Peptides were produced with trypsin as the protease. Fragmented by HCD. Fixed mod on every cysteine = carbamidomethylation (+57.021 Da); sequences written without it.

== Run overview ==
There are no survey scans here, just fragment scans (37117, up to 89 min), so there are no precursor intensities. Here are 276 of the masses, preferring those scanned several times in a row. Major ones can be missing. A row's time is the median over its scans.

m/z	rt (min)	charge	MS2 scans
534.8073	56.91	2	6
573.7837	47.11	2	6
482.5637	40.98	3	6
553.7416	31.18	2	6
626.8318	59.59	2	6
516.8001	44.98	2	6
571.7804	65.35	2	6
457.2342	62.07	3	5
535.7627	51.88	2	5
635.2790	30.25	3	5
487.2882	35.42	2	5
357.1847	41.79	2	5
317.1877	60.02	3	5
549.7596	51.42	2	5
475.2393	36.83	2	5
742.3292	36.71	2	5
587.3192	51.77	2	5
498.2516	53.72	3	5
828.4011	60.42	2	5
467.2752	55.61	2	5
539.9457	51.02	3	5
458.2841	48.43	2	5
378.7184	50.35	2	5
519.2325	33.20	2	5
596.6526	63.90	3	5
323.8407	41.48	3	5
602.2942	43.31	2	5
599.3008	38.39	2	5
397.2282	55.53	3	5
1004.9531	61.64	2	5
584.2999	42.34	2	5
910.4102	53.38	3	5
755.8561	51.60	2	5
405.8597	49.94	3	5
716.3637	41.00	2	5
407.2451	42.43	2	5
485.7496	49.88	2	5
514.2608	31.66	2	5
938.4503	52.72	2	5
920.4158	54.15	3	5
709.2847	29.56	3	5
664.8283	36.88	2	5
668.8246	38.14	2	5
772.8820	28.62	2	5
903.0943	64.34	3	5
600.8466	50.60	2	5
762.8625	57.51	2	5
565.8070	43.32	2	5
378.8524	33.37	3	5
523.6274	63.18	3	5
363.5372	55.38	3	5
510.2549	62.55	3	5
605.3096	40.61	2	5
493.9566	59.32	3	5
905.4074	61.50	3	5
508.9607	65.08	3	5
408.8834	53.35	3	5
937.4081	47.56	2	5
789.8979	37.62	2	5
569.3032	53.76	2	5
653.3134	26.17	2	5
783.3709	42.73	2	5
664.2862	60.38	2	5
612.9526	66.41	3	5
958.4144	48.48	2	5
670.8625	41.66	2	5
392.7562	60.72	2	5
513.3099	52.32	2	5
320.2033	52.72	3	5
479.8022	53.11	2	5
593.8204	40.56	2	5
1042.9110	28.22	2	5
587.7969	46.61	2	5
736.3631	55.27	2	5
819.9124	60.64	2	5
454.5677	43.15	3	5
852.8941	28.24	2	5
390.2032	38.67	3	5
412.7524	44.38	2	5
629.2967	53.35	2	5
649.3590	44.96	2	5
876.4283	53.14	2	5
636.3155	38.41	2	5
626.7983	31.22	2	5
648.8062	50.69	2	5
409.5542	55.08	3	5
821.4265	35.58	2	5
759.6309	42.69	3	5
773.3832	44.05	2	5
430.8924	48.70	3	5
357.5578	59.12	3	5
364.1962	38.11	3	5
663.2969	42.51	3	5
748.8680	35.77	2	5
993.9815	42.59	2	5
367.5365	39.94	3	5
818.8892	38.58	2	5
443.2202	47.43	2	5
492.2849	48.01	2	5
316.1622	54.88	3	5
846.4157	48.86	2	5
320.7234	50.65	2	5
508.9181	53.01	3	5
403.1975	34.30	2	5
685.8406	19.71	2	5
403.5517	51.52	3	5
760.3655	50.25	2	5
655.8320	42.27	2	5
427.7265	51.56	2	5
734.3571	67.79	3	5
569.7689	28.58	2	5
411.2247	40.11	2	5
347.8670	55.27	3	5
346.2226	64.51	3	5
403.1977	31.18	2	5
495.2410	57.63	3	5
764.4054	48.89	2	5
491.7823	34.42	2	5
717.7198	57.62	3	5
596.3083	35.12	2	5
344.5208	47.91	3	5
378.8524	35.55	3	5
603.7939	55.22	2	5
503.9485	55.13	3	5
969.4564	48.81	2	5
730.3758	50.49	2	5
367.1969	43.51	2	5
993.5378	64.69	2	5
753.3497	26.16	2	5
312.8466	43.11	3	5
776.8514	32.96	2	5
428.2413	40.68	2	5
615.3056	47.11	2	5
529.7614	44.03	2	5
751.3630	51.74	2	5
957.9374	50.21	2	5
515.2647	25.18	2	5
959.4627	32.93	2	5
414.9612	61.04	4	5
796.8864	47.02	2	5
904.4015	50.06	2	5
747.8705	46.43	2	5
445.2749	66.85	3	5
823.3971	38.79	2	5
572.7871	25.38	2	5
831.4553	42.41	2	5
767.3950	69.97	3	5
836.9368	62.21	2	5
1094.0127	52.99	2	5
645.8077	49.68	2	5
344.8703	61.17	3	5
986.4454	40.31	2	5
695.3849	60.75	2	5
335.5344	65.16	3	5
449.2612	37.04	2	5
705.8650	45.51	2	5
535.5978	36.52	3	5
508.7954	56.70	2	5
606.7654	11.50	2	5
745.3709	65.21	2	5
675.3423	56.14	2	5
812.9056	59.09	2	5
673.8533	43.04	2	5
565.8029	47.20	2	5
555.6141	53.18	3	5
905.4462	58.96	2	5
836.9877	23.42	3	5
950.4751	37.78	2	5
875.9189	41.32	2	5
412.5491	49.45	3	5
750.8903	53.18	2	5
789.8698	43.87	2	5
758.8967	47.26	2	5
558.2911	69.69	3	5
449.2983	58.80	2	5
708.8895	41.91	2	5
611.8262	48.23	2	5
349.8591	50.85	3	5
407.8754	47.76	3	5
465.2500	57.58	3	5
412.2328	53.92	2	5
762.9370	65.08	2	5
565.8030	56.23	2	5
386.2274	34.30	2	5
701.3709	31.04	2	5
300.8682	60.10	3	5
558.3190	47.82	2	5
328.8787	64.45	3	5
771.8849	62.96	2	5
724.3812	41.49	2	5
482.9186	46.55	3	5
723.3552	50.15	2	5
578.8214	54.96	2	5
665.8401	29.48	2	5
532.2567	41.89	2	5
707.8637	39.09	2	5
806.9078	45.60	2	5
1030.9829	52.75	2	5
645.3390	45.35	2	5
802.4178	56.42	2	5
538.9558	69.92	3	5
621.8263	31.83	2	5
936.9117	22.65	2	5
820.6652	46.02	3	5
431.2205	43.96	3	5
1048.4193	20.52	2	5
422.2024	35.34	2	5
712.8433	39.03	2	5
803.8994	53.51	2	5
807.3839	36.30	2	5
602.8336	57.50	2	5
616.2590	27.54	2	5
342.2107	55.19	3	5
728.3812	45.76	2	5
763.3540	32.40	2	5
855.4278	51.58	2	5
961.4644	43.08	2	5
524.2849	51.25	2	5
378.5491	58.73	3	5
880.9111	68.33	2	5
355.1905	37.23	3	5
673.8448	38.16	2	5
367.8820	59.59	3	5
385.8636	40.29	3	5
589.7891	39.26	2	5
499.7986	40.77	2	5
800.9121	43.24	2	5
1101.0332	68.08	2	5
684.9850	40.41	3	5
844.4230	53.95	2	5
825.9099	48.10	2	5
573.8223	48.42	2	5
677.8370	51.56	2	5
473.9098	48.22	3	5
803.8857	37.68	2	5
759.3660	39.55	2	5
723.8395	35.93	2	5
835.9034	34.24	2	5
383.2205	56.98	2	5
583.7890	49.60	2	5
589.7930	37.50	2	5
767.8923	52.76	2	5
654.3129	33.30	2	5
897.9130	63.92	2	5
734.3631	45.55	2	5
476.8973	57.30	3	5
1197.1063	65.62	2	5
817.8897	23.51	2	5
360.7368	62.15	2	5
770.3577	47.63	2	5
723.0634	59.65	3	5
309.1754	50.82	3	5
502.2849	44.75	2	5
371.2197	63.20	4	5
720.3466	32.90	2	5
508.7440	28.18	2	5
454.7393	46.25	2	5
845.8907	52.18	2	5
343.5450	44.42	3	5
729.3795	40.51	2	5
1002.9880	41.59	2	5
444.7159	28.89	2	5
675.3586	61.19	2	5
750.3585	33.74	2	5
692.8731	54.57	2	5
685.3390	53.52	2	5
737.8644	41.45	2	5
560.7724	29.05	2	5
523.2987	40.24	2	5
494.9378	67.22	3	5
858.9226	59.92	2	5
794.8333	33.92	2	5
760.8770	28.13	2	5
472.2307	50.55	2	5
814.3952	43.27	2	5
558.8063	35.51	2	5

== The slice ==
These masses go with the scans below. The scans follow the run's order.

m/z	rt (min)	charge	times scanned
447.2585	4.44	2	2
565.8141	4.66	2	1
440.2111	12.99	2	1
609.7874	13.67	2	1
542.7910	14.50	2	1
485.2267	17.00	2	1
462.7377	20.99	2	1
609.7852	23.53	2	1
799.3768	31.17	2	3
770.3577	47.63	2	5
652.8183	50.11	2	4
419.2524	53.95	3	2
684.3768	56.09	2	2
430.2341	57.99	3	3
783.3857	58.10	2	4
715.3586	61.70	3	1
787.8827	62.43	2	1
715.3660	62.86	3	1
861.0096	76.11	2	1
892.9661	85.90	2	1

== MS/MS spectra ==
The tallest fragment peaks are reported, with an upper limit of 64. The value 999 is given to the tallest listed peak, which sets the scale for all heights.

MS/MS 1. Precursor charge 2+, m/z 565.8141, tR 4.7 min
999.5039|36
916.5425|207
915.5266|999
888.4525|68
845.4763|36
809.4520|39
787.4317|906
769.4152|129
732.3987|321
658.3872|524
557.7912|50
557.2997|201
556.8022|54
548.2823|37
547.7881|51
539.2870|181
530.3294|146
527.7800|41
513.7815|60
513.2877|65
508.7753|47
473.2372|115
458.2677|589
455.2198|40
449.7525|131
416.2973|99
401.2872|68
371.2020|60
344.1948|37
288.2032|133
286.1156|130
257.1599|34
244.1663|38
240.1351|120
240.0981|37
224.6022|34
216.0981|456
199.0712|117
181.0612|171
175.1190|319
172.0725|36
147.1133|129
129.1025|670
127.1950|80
Peak identities:
mz,ion
175.1190,y1
288.2032,y2
401.2872,y3
530.3294,y4
658.3872,y5
787.4317,y6
915.5266,y7
458.2677,y7²⁺
216.0981,b2
344.1948,b3
473.2372,b4
769.4152,y6-H2O
449.7525,y7-NH3²⁺
513.2877,y8-H2O²⁺
513.7815,y8-NH3²⁺
199.0712,b2-NH3
556.8022,prec-H2O²⁺
557.2997,prec-NH3²⁺
257.1599,int. QK
Proposed peptide: SQKEQEIIR - 99%

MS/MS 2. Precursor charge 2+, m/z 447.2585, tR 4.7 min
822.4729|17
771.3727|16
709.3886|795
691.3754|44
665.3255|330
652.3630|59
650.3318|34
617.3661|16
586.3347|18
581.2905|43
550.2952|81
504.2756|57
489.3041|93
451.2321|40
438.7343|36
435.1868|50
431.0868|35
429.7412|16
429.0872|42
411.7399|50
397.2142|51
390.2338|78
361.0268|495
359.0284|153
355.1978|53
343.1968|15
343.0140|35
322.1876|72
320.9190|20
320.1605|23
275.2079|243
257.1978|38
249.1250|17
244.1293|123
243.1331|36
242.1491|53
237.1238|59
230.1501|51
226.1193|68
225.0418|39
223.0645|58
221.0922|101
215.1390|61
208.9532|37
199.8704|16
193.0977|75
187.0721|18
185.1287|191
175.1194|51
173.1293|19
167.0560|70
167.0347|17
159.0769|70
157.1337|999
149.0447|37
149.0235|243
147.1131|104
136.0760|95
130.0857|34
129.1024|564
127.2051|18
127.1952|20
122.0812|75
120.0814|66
Peak identities:
mz,ion
147.1131,y1
275.2079,y2
390.2338,y3
489.3041,y4
652.3630,y5
709.3886,y6
355.1978,y6²⁺
822.4729,y7
411.7399,y7²⁺
185.1287,b2
242.1491,b3
129.1024,y1-H2O
130.0857,y1-NH3
257.1978,y2-H2O
691.3754,y6-H2O
157.1337,a2
193.0977,int. GY-CO
221.0922,int. GY
244.1293,int. DK
320.1605,int. GYV
343.1968,int. VDK
435.1868,int. GYVD
136.0760,Imm-Y
Proposed peptide: AIGYVDKK - 99%

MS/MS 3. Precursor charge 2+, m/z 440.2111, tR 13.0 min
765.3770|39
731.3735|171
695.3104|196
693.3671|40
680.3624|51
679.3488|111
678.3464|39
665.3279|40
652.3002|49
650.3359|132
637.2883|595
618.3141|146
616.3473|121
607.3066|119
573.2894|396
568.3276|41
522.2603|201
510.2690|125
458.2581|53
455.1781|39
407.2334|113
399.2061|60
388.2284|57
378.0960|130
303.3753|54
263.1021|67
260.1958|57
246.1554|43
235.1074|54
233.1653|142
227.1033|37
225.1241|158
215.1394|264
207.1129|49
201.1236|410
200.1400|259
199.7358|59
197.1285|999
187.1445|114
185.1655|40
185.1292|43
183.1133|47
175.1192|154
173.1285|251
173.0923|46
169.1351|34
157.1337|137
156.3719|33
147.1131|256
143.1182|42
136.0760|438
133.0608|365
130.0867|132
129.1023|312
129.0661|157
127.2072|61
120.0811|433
Peak identities: none
Proposed peptide: no confident match

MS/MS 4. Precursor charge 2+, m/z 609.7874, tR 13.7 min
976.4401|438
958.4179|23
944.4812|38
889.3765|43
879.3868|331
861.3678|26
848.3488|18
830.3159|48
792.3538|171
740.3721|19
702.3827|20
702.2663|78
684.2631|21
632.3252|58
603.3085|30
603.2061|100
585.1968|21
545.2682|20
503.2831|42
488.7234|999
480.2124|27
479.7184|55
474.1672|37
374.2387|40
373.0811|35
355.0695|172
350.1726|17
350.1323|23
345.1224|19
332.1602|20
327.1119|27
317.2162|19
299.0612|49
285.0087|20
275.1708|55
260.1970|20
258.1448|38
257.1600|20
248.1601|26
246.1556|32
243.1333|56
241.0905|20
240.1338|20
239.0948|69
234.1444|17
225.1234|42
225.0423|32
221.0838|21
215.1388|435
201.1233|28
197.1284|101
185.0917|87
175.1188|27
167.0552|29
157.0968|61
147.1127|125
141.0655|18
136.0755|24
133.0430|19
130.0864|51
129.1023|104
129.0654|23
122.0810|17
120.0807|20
Peak identities:
mz,ion
147.1127,y1
275.1708,y2
374.2387,y3
503.2831,y4
632.3252,y5
792.3538,y6
879.3868,y7
976.4401,y8
488.7234,y8²⁺
545.2682,y9²⁺
243.1333,b2
129.1023,y1-H2O
130.0864,y1-NH3
257.1600,y2-H2O
258.1448,y2-NH3
479.7184,y8-H2O²⁺
480.2124,y8-NH3²⁺
225.1234,b2-H2O
215.1388,a2
157.0968,int. PS-CO
185.0917,int. PS
327.1119,int. PSC-H2O
345.1224,int. PSC
474.1672,int. PSCE
603.2061,int. PSCEE
133.0430,Imm-C(cam)
Proposed peptide: ELPSCEEVQK - 99%

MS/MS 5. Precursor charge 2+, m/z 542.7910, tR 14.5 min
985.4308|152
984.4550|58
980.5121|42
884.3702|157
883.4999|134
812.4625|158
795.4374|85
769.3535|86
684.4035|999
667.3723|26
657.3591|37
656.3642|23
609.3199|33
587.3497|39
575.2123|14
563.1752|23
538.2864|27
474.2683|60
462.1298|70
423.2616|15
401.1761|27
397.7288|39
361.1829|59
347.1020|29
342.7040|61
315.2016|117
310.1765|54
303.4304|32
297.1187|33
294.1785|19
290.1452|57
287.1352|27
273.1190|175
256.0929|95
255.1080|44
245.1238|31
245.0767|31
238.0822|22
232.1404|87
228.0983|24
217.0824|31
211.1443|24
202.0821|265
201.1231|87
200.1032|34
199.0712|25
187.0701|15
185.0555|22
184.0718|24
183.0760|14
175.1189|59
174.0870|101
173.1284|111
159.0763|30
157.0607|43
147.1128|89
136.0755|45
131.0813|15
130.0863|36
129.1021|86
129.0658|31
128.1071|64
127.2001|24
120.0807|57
Peak identities:
mz,ion
175.1189,y1
232.1404,y2
361.1829,y3
474.2683,y4
587.3497,y5
294.1785,y5²⁺
684.4035,y6
342.7040,y6²⁺
812.4625,y7
883.4999,y8
202.0821,b2
273.1190,b3
401.1761,b4
667.3723,y6-NH3
795.4374,y7-NH3
397.7288,y7-H2O²⁺
184.0718,b2-H2O
185.0555,b2-NH3
255.1080,b3-H2O
256.0929,b3-NH3
174.0870,a2
245.1238,a3
131.0813,int. SA-CO
159.0763,int. SA
187.0701,int. EG
200.1032,int. AQ
211.1443,int. PL
287.1352,int. SAQ
Proposed peptide: NSAQPLIEGR - 99%
Apparently also in the isolation window: VTDCADIYK (2+, m/z 542.75): y1 147.1128, b2 201.1231, y2 310.1765, y3 423.2616, y4 538.2864, y5 609.3199, y6 769.3535, y8 985.4308

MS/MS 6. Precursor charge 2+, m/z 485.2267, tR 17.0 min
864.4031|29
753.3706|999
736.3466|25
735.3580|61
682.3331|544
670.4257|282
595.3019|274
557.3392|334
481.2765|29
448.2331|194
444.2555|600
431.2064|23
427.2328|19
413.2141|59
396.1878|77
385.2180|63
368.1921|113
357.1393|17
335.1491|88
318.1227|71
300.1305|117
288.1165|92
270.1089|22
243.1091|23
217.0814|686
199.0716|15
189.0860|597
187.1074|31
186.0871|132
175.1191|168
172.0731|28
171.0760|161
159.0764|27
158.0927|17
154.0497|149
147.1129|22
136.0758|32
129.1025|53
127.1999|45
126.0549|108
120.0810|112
Peak identities:
mz,ion
175.1191,y1
335.1491,y2
448.2331,y3
595.3019,y4
682.3331,y5
753.3706,y6
217.0814,b2
288.1165,b3
158.0927,y1-NH3
318.1227,y2-NH3
431.2064,y3-NH3
735.3580,y6-H2O
736.3466,y6-NH3
864.4031,y7-H2O
199.0716,b2-H2O
270.1089,b3-H2O
357.1393,b4-H2O
189.0860,a2
159.0764,int. AS
120.0810,Imm-F
Proposed peptide: SEASFICR - 99%
Apparently also in the isolation window: GGGQIIPTAR (2+, m/z 485.28): b3 172.0731, b4 300.1305, b5 413.2141, y4 444.2555, y5 557.3392, y6 670.4257

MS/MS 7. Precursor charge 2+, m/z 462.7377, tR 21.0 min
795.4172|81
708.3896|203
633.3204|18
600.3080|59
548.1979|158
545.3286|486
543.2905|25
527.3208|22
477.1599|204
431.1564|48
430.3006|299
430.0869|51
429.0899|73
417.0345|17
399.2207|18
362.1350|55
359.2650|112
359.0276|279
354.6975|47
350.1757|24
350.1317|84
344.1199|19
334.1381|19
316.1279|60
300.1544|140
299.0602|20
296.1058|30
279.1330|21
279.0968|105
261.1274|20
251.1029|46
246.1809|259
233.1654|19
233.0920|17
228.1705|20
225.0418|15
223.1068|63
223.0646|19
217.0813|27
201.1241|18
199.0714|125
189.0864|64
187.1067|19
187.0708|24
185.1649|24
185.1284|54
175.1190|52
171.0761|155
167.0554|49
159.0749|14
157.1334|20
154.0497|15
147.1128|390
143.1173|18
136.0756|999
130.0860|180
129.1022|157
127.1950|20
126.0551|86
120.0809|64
Peak identities:
mz,ion
147.1128,y1
246.1809,y2
359.2650,y3
430.3006,y4
545.3286,y5
708.3896,y6
354.6975,y6²⁺
795.4172,y7
217.0813,b2
129.1022,y1-H2O
130.0860,y1-NH3
228.1705,y2-H2O
527.3208,y5-H2O
199.0714,b2-H2O
362.1350,b3-H2O
477.1599,b4-H2O
548.1979,b5-H2O
189.0864,a2
157.1334,int. AL-CO
159.0749,int. DA-CO
185.1284,int. AL
187.0708,int. DA
223.1068,int. SY-CO
233.0920,int. SY-H2O
251.1029,int. SY
279.0968,int. YD
300.1544,int. DAL
350.1317,int. YDA
399.2207,int. DALV
136.0756,Imm-Y
Proposed peptide: ESYDALVK - 99%

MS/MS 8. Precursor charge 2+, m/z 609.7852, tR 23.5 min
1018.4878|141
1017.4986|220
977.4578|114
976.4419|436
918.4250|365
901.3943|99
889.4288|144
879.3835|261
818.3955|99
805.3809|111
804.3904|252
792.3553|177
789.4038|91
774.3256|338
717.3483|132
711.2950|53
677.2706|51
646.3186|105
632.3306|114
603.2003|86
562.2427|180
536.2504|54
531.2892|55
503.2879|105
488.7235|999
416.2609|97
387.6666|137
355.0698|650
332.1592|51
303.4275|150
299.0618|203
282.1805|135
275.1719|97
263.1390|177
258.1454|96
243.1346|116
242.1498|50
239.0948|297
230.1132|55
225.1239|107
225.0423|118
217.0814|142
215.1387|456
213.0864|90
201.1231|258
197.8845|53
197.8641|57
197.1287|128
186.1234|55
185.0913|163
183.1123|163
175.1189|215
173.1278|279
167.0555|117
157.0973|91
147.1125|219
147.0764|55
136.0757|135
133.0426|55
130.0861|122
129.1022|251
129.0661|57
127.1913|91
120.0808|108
The same precursor as scan 4, but 10 min later. The peaks in common include scan 4's y1, y2, y4, y5, y6, y7, y8 and y8²⁺.
Peak identities:
mz,ion
147.1125,y1
275.1719,y2
503.2879,y4
632.3306,y5
792.3553,y6
879.3835,y7
976.4419,y8
488.7235,y8²⁺
243.1346,b2
129.1022,y1-H2O
130.0861,y1-NH3
258.1454,y2-NH3
225.1239,b2-H2O
215.1387,a2
133.0426,Imm-C(cam)
Proposed peptide: ELPSCEEVQK - 99%

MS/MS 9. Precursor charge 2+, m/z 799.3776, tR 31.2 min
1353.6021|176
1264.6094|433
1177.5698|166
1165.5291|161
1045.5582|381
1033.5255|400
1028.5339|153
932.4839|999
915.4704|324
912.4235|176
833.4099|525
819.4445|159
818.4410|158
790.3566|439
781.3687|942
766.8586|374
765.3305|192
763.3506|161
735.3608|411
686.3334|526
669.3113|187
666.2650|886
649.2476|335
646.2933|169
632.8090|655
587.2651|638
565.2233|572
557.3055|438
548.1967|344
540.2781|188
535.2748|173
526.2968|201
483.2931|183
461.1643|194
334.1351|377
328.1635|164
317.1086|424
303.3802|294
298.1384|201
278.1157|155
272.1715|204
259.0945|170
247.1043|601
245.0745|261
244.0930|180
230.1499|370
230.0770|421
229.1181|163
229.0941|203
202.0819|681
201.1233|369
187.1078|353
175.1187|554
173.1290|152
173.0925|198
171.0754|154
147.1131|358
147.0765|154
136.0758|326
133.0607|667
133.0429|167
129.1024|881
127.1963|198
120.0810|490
Peak identities:
mz,ion
133.0607,y1
247.1043,y2
334.1351,y3
565.2233,y6
666.2650,y7
765.3305,y8
912.4235,y9
230.1499,b2
557.3055,b5
686.3334,b6
833.4099,b7
932.4839,b8
1033.5255,b9
1177.5698,b11
1264.6094,b12
632.8090,b12²⁺
229.0941,y2-H2O
230.0770,y2-NH3
317.1086,y3-NH3
461.1643,y5-NH3
548.1967,y6-NH3
649.2476,y7-NH3
540.2781,b5-NH3
669.3113,b6-NH3
915.4704,b8-NH3
790.3566,prec-H2O²⁺
173.1290,int. VT-CO
201.1233,int. VT
202.0819,int. SN
229.1181,int. VE
120.0810,Imm-F
Proposed peptide: TKNNVEFVTSGSSNN - 98%

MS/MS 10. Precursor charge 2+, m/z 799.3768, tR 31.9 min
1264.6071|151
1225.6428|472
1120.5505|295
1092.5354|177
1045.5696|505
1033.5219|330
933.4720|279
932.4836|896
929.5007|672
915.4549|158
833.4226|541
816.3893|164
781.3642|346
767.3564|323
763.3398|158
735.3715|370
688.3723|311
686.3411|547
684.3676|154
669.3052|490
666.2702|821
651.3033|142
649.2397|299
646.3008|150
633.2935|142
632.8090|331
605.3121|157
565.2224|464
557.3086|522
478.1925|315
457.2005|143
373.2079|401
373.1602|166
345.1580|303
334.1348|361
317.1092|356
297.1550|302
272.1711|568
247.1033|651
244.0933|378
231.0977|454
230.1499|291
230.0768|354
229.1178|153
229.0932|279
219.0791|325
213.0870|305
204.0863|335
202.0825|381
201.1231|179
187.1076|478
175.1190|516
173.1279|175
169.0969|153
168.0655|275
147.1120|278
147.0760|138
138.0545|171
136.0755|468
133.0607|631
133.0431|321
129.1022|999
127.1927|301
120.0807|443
The same precursor as scan 9. The peaks in common include that scan's b9, b12, b12²⁺, y1, y2, y3, y6 and y7.
Peak identities:
mz,ion
133.0607,y1
247.1033,y2
334.1348,y3
478.1925,y5
565.2224,y6
666.2702,y7
230.1499,b2
557.3086,b5
686.3411,b6
833.4226,b7
932.4836,b8
1033.5219,b9
1120.5505,b10
1264.6071,b12
632.8090,b12²⁺
229.0932,y2-H2O
230.0768,y2-NH3
317.1092,y3-NH3
649.2397,y7-NH3
816.3893,b7-NH3
915.4549,b8-NH3
457.2005,int. NNVE
120.0807,Imm-F
Proposed peptide: TKNNVEFVTSGSSNN - 95%

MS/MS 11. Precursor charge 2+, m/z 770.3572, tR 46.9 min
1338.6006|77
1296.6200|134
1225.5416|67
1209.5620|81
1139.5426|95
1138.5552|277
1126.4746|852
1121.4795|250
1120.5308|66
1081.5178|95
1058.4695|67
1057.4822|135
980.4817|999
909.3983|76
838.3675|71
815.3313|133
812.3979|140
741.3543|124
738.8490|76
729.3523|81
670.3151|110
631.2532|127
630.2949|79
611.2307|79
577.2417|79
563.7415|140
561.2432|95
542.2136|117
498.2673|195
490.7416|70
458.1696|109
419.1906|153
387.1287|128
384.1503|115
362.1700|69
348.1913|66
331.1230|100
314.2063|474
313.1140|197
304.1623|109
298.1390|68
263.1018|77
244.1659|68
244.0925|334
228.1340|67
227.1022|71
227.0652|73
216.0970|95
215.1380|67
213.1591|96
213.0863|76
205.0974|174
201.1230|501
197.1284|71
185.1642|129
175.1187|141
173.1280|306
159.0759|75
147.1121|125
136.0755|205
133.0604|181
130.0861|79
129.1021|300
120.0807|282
Peak identities:
mz,ion
147.1121,y1
498.2673,y4
670.3151,y6
741.3543,y7
812.3979,y8
980.4817,y10
490.7416,y10²⁺
1081.5178,y11
1138.5552,y12
1296.6200,y14
244.0925,b2
331.1230,b3
129.1021,y1-H2O
130.0861,y1-NH3
1120.5308,y12-H2O
227.0652,b2-NH3
313.1140,b3-H2O
384.1503,b4-H2O
542.2136,b6-H2O
909.3983,b11-H2O
216.0970,a2
120.0807,Imm-F
Proposed peptide: DQSAGTPAAAGDFGFK - 99%

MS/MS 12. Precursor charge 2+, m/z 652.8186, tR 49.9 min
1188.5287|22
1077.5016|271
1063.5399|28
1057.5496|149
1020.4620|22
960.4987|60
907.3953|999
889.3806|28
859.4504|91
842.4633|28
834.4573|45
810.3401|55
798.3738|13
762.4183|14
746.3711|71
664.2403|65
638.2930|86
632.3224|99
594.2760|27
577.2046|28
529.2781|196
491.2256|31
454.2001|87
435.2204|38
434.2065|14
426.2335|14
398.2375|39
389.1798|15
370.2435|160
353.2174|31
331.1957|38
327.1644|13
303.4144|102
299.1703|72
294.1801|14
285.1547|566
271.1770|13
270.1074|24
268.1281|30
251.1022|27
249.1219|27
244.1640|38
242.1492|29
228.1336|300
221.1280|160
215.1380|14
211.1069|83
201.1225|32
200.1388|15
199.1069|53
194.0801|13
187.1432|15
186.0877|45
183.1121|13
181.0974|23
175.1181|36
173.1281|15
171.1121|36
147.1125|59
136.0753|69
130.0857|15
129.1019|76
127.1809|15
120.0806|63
Peak identities:
mz,ion
147.1125,y1
244.1640,y2
331.1957,y3
491.2256,y4
638.2930,y5
810.3401,y7
907.3953,y8
454.2001,y8²⁺
1077.5016,y10
228.1336,b2
285.1547,b3
398.2375,b4
129.1019,y1-H2O
130.0857,y1-NH3
889.3806,y8-H2O
1188.5287,y11-NH3
594.2760,y11-H2O²⁺
211.1069,b2-NH3
268.1281,b3-NH3
200.1388,a2
370.2435,a4
171.1121,int. GL
186.0877,int. QG
270.1074,int. PGD
299.1703,int. QGL
577.2046,int. PGDFC
664.2403,int. PGDFCS
120.0806,Imm-F
Proposed peptide: VQGLPGDFCSPK - 99%
Apparently also in the isolation window: TFPTINPTTGEK (2+, m/z 653.34): b2 249.1219, y6 632.3224, y8 859.4504, y9 960.4987, y10 1057.5496

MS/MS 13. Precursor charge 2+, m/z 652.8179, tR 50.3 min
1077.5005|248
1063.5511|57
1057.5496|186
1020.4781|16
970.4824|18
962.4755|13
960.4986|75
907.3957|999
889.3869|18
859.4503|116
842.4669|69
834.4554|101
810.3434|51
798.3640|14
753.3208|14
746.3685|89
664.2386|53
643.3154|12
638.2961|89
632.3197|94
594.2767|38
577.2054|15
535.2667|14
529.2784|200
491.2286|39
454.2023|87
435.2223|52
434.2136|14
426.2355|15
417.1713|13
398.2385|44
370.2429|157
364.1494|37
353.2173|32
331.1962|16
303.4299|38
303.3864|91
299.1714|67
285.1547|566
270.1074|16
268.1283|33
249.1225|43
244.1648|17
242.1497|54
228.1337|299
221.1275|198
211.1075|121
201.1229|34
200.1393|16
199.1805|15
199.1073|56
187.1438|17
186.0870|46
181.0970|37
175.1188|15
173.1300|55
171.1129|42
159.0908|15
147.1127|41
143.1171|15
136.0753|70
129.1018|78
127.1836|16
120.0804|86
The same precursor as scan 12 and at about the same time. Shared peaks include scan 12's y2, y3, y4, y5, y7, y8, y8²⁺ and y10.
Peak identities:
mz,ion
147.1127,y1
244.1648,y2
331.1962,y3
491.2286,y4
638.2961,y5
753.3208,y6
810.3434,y7
907.3957,y8
454.2023,y8²⁺
1020.4781,y9
1077.5005,y10
228.1337,b2
285.1547,b3
398.2385,b4
129.1018,y1-H2O
889.3869,y8-H2O
594.2767,y11-H2O²⁺
211.1075,b2-NH3
268.1283,b3-NH3
200.1393,a2
370.2429,a4
143.1171,int. GL-CO
171.1129,int. GL
186.0870,int. QG
270.1074,int. PGD
299.1714,int. QGL
577.2054,int. PGDFC
664.2386,int. PGDFCS
120.0804,Imm-F
Proposed peptide: VQGLPGDFCSPK - 99%
Apparently also in the isolation window: TFPTINPTTGEK (2+, m/z 653.34): b2 249.1225, y5 535.2667, y6 632.3197, y7 746.3685, y8 859.4503, y9 960.4986, y10 1057.5496

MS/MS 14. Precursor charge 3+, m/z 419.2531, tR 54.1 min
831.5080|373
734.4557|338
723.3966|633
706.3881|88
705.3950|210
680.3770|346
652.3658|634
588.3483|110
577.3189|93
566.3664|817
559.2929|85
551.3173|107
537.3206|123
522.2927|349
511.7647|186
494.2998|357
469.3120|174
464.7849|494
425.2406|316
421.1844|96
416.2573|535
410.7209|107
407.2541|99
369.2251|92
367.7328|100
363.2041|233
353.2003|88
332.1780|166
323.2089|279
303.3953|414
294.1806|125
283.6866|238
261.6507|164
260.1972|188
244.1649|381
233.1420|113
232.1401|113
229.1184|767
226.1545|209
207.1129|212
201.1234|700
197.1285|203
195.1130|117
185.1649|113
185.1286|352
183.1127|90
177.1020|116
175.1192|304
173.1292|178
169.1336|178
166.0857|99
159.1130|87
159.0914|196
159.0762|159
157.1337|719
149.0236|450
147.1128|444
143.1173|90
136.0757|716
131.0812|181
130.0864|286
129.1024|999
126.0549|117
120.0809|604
Peak identities:
mz,ion
147.1128,y1
244.1649,y2
469.3120,y4
566.3664,y5
283.6866,y5²⁺
734.4557,y7
367.7328,y7²⁺
831.5080,y8
416.2573,y8²⁺
464.7849,y9²⁺
229.1184,b2
425.2406,b4
522.2927,b5
129.1024,y1-H2O
130.0864,y1-NH3
226.1545,y2-H2O
201.1234,a2
494.2998,a5
294.1806,int. VPP
323.2089,int. PPK
363.2041,int. PPPA
588.3483,int. PPAPPK
Proposed peptide: VEVPPPAPPKPK - 99%

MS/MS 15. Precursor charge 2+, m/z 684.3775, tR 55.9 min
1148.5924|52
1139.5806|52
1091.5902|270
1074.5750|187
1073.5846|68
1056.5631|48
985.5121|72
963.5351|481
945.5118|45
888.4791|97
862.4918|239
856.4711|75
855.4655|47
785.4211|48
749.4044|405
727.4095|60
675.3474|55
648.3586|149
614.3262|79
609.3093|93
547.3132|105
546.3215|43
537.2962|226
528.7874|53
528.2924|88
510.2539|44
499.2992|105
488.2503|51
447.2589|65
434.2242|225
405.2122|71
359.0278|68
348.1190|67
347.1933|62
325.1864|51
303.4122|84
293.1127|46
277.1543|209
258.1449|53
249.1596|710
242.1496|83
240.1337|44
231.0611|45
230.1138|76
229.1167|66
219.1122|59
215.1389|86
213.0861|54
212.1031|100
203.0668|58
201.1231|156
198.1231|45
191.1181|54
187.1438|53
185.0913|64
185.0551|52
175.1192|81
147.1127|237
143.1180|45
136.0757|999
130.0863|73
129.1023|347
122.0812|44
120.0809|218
Peak identities:
mz,ion
147.1127,y1
347.1933,y3
434.2242,y4
547.3132,y5
648.3586,y6
749.4044,y7
862.4918,y8
963.5351,y9
1091.5902,y10
277.1543,b2
405.2122,b3
129.1023,y1-H2O
130.0863,y1-NH3
258.1449,y2-H2O
945.5118,y9-H2O
1073.5846,y10-H2O
537.2962,y10-H2O²⁺
488.2503,b4-H2O
1074.5750,b10-H2O
249.1596,a2
187.1438,int. TL-CO
201.1231,int. IS
212.1031,int. QT-H2O
215.1389,int. TL
230.1138,int. QT
242.1496,int. LQ
136.0757,Imm-Y
Proposed peptide: YLQTLTTISAEK - 99%

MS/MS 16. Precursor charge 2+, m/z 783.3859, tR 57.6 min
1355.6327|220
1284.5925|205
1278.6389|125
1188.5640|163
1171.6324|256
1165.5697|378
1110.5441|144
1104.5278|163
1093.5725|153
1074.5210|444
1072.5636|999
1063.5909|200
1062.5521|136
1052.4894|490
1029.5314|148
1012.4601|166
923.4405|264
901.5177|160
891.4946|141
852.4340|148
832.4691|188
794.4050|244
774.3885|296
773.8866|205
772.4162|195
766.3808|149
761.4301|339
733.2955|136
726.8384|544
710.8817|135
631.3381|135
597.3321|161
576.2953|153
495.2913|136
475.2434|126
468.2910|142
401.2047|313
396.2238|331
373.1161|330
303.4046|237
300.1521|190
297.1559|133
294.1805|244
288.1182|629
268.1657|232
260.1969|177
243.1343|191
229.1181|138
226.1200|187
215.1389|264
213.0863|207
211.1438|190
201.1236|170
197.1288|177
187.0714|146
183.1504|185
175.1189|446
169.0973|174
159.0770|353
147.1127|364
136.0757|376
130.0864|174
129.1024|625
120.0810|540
Peak identities:
mz,ion
147.1127,y1
631.3381,y6
794.4050,y7
923.4405,y8
1052.4894,y9
1165.5697,y10
1278.6389,y11
159.0770,b2
288.1182,b3
401.2047,b4
129.1024,y1-H2O
130.0864,y1-NH3
201.1236,y2-NH3
774.3885,prec-H2O²⁺
136.0757,Imm-Y
Proposed peptide: TGELLEEYANVEAK - 99%

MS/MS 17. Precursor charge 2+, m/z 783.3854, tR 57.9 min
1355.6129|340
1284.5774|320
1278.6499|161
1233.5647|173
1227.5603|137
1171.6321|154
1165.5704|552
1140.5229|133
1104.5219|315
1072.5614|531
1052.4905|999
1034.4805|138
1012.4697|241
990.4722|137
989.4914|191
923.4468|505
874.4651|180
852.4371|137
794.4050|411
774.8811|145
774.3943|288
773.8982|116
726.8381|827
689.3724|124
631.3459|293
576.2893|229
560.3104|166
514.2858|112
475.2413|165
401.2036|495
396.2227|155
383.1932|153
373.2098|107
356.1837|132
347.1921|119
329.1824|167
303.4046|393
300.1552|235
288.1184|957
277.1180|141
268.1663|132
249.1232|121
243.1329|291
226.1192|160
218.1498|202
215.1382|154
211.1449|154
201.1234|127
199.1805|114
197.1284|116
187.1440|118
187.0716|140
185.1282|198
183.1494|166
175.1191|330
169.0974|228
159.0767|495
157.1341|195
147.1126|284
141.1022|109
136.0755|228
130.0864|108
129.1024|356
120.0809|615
Same precursor as scan 16 and at about the same time. Recurring here: scan 16's b4, y1, y6, y7, y8, y9, y10 and y11.
Peak identities:
mz,ion
147.1126,y1
218.1498,y2
347.1921,y3
560.3104,y5
631.3459,y6
794.4050,y7
923.4468,y8
1052.4905,y9
1165.5704,y10
1278.6499,y11
159.0767,b2
288.1184,b3
401.2036,b4
514.2858,b5
129.1024,y1-H2O
130.0864,y1-NH3
201.1234,y2-NH3
329.1824,y3-H2O
1034.4805,y9-H2O
383.1932,b4-H2O
373.2098,a4
774.8811,prec-NH3²⁺
187.0716,int. GE
215.1382,int. EL-CO
243.1329,int. EL
300.1552,int. GEL
136.0755,Imm-Y
Proposed peptide: TGELLEEYANVEAK - 99%

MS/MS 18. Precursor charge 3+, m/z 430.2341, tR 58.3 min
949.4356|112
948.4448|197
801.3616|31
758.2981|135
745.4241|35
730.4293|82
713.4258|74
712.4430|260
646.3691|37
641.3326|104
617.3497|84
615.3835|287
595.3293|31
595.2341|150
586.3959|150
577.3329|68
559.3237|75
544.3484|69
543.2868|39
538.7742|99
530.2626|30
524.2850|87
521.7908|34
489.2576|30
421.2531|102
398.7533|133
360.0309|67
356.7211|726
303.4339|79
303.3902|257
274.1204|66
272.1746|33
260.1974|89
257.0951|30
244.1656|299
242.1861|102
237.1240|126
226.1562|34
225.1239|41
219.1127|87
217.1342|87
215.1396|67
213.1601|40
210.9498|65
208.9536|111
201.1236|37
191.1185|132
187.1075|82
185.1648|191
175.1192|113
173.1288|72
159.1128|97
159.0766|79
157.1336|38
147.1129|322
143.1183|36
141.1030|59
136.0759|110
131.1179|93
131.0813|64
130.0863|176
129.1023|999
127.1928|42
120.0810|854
Peak identities: none
Proposed peptide: none found

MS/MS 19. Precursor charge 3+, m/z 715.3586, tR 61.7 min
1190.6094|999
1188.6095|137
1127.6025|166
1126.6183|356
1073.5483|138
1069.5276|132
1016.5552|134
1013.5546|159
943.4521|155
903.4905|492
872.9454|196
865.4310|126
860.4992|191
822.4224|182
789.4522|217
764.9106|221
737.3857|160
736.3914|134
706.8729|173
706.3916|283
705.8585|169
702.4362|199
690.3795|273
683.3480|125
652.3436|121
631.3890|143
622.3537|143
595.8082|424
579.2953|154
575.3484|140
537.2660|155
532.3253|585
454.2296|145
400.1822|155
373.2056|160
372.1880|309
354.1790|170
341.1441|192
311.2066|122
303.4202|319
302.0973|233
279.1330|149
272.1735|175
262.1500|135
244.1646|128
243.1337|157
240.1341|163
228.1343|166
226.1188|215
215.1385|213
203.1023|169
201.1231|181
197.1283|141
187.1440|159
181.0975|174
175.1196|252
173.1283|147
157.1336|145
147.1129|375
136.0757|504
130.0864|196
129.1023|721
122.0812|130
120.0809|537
Peak identities:
mz,ion
147.1129,y1
622.3537,y5
737.3857,y6
1190.6094,y10
595.8082,y10²⁺
652.3436,y11²⁺
736.3914,y13²⁺
764.9106,y14²⁺
822.4224,y15²⁺
872.9454,y16²⁺
400.1822,b5
129.1023,y1-H2O
130.0864,y1-NH3
1126.6183,y10-CH4SO
372.1880,a5
226.1188,int. GPA
341.1441,int. PEN
454.2296,int. LPEN
Proposed peptide: GGN[Deamidated]GLTDGPALPENLDTVM[Oxidation]KK - 85%; else anything else - 15%

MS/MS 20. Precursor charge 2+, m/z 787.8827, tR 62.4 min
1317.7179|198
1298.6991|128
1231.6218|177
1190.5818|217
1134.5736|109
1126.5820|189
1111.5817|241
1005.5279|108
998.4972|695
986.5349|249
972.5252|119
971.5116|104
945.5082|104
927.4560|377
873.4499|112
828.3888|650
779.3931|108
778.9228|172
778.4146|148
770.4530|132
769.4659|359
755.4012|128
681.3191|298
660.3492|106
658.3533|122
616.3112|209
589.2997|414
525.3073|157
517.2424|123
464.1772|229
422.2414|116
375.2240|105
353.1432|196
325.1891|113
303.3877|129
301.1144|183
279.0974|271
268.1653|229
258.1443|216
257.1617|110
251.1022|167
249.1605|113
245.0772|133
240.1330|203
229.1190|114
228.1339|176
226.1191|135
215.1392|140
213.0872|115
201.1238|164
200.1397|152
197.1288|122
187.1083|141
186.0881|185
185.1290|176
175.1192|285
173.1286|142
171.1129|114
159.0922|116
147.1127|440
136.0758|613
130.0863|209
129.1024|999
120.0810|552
Peak identities:
mz,ion
147.1127,y1
422.2414,y3
681.3191,y6
828.3888,y7
927.4560,y8
998.4972,y9
1111.5817,y10
279.0974,b2
464.1772,b4
129.1024,y1-H2O
130.0863,y1-NH3
257.1617,y2-H2O
258.1443,y2-NH3
251.1022,a2
301.1144,int. DGQ
120.0810,Imm-F
136.0758,Imm-Y
Proposed peptide: YDGQIAVFGSDFQK - 99%

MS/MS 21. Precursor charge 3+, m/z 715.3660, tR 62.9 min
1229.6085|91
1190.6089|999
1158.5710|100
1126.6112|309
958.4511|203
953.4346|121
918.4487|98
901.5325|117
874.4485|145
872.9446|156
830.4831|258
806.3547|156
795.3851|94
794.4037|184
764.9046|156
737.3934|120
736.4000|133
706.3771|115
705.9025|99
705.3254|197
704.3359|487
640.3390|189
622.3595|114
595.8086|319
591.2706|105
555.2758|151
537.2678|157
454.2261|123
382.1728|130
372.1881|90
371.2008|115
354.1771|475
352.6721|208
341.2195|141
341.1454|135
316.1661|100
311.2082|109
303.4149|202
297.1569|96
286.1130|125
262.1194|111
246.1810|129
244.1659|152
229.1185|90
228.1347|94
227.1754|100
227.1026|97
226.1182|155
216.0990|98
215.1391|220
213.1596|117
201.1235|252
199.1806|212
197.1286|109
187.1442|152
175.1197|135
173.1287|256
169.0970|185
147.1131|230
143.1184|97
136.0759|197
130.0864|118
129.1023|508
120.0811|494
Peak identities:
mz,ion
147.1131,y1
622.3595,y5
737.3934,y6
1190.6089,y10
595.8086,y10²⁺
736.4000,y13²⁺
764.9046,y14²⁺
872.9446,y16²⁺
286.1130,b4
129.1023,y1-H2O
130.0864,y1-NH3
1126.6112,y10-CH4SO
382.1728,b5-NH3
226.1182,int. GPA
341.1454,int. PEN
Proposed peptide: GGNGLTDGPALPENLDTVM[Oxidation]KK via the M+1 peak - 90%

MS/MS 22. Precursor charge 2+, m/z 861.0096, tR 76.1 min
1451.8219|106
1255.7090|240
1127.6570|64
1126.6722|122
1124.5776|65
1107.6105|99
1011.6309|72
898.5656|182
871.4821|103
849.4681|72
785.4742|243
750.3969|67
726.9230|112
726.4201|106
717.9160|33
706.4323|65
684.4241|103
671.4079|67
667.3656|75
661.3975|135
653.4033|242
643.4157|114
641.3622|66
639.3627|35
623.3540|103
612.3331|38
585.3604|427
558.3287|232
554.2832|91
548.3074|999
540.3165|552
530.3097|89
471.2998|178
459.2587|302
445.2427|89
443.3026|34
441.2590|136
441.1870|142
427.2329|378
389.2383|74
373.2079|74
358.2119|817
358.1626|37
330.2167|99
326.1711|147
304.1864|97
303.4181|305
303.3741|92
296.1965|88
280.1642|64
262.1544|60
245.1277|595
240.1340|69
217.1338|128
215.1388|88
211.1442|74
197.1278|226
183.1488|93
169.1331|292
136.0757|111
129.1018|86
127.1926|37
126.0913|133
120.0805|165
Peak identities:
mz,ion
389.2383,y3
585.3604,y5
684.4241,y6
785.4742,y7
898.5656,y8
1011.6309,y9
1126.6722,y10
1255.7090,y11
1451.8219,y13
726.4201,y13²⁺
717.9160,y13-NH3²⁺
129.1018,a2
726.9230,y13²⁺ isotope
Proposed peptide: VGIPVEDLLTVPVIEK - 99%

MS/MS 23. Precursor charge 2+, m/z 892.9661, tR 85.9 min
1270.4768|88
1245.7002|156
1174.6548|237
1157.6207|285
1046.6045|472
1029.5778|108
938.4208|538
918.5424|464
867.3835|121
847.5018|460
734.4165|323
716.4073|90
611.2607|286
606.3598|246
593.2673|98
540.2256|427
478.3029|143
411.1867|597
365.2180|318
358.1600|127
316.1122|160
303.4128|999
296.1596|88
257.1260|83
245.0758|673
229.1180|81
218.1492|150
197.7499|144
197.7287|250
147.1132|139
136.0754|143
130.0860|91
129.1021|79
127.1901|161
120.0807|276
Peak identities:
mz,ion
147.1132,y1
218.1492,y2
365.2180,y3
478.3029,y4
606.3598,y5
734.4165,y6
847.5018,y7
918.5424,y8
1046.6045,y9
1174.6548,y10
1245.7002,y11
296.1596,b3
411.1867,b4
540.2256,b5
611.2607,b6
867.3835,b8
938.4208,b9
129.1021,y1-H2O
130.0860,y1-NH3
1029.5778,y9-NH3
1157.6207,y10-NH3
229.1180,int. LD
245.0758,int. DE
257.1260,int. QQ
316.1122,int. DEA
358.1600,int. LDE
120.0807,Imm-F
Proposed peptide: [Gln->pyro-Glu]-QALDEAQQAIQQLFAK - 99%

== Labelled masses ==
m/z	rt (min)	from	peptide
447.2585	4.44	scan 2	AIGYVDKK
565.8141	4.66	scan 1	SQKEQEIIR
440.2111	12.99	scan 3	no label
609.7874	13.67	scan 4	ELPSCEEVQK
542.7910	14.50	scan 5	NSAQPLIEGR
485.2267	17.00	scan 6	SEASFICR
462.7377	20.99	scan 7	ESYDALVK
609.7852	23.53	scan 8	ELPSCEEVQK
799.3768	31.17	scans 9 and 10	TKNNVEFVTSGSSNN
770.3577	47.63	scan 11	DQSAGTPAAAGDFGFK
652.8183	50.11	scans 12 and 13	VQGLPGDFCSPK
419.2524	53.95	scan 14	VEVPPPAPPKPK
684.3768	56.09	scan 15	YLQTLTTISAEK
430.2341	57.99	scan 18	no label
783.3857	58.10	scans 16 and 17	TGELLEEYANVEAK
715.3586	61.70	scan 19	GGN[Deamidated]GLTDGPALPENLDTVM[Oxidation]KK
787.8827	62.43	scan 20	YDGQIAVFGSDFQK
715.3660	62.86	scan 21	GGNGLTDGPALPENLDTVM[Oxidation]KK via the M+1 peak
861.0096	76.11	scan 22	VGIPVEDLLTVPVIEK
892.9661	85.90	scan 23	[Gln->pyro-Glu]-QALDEAQQAIQQLFAK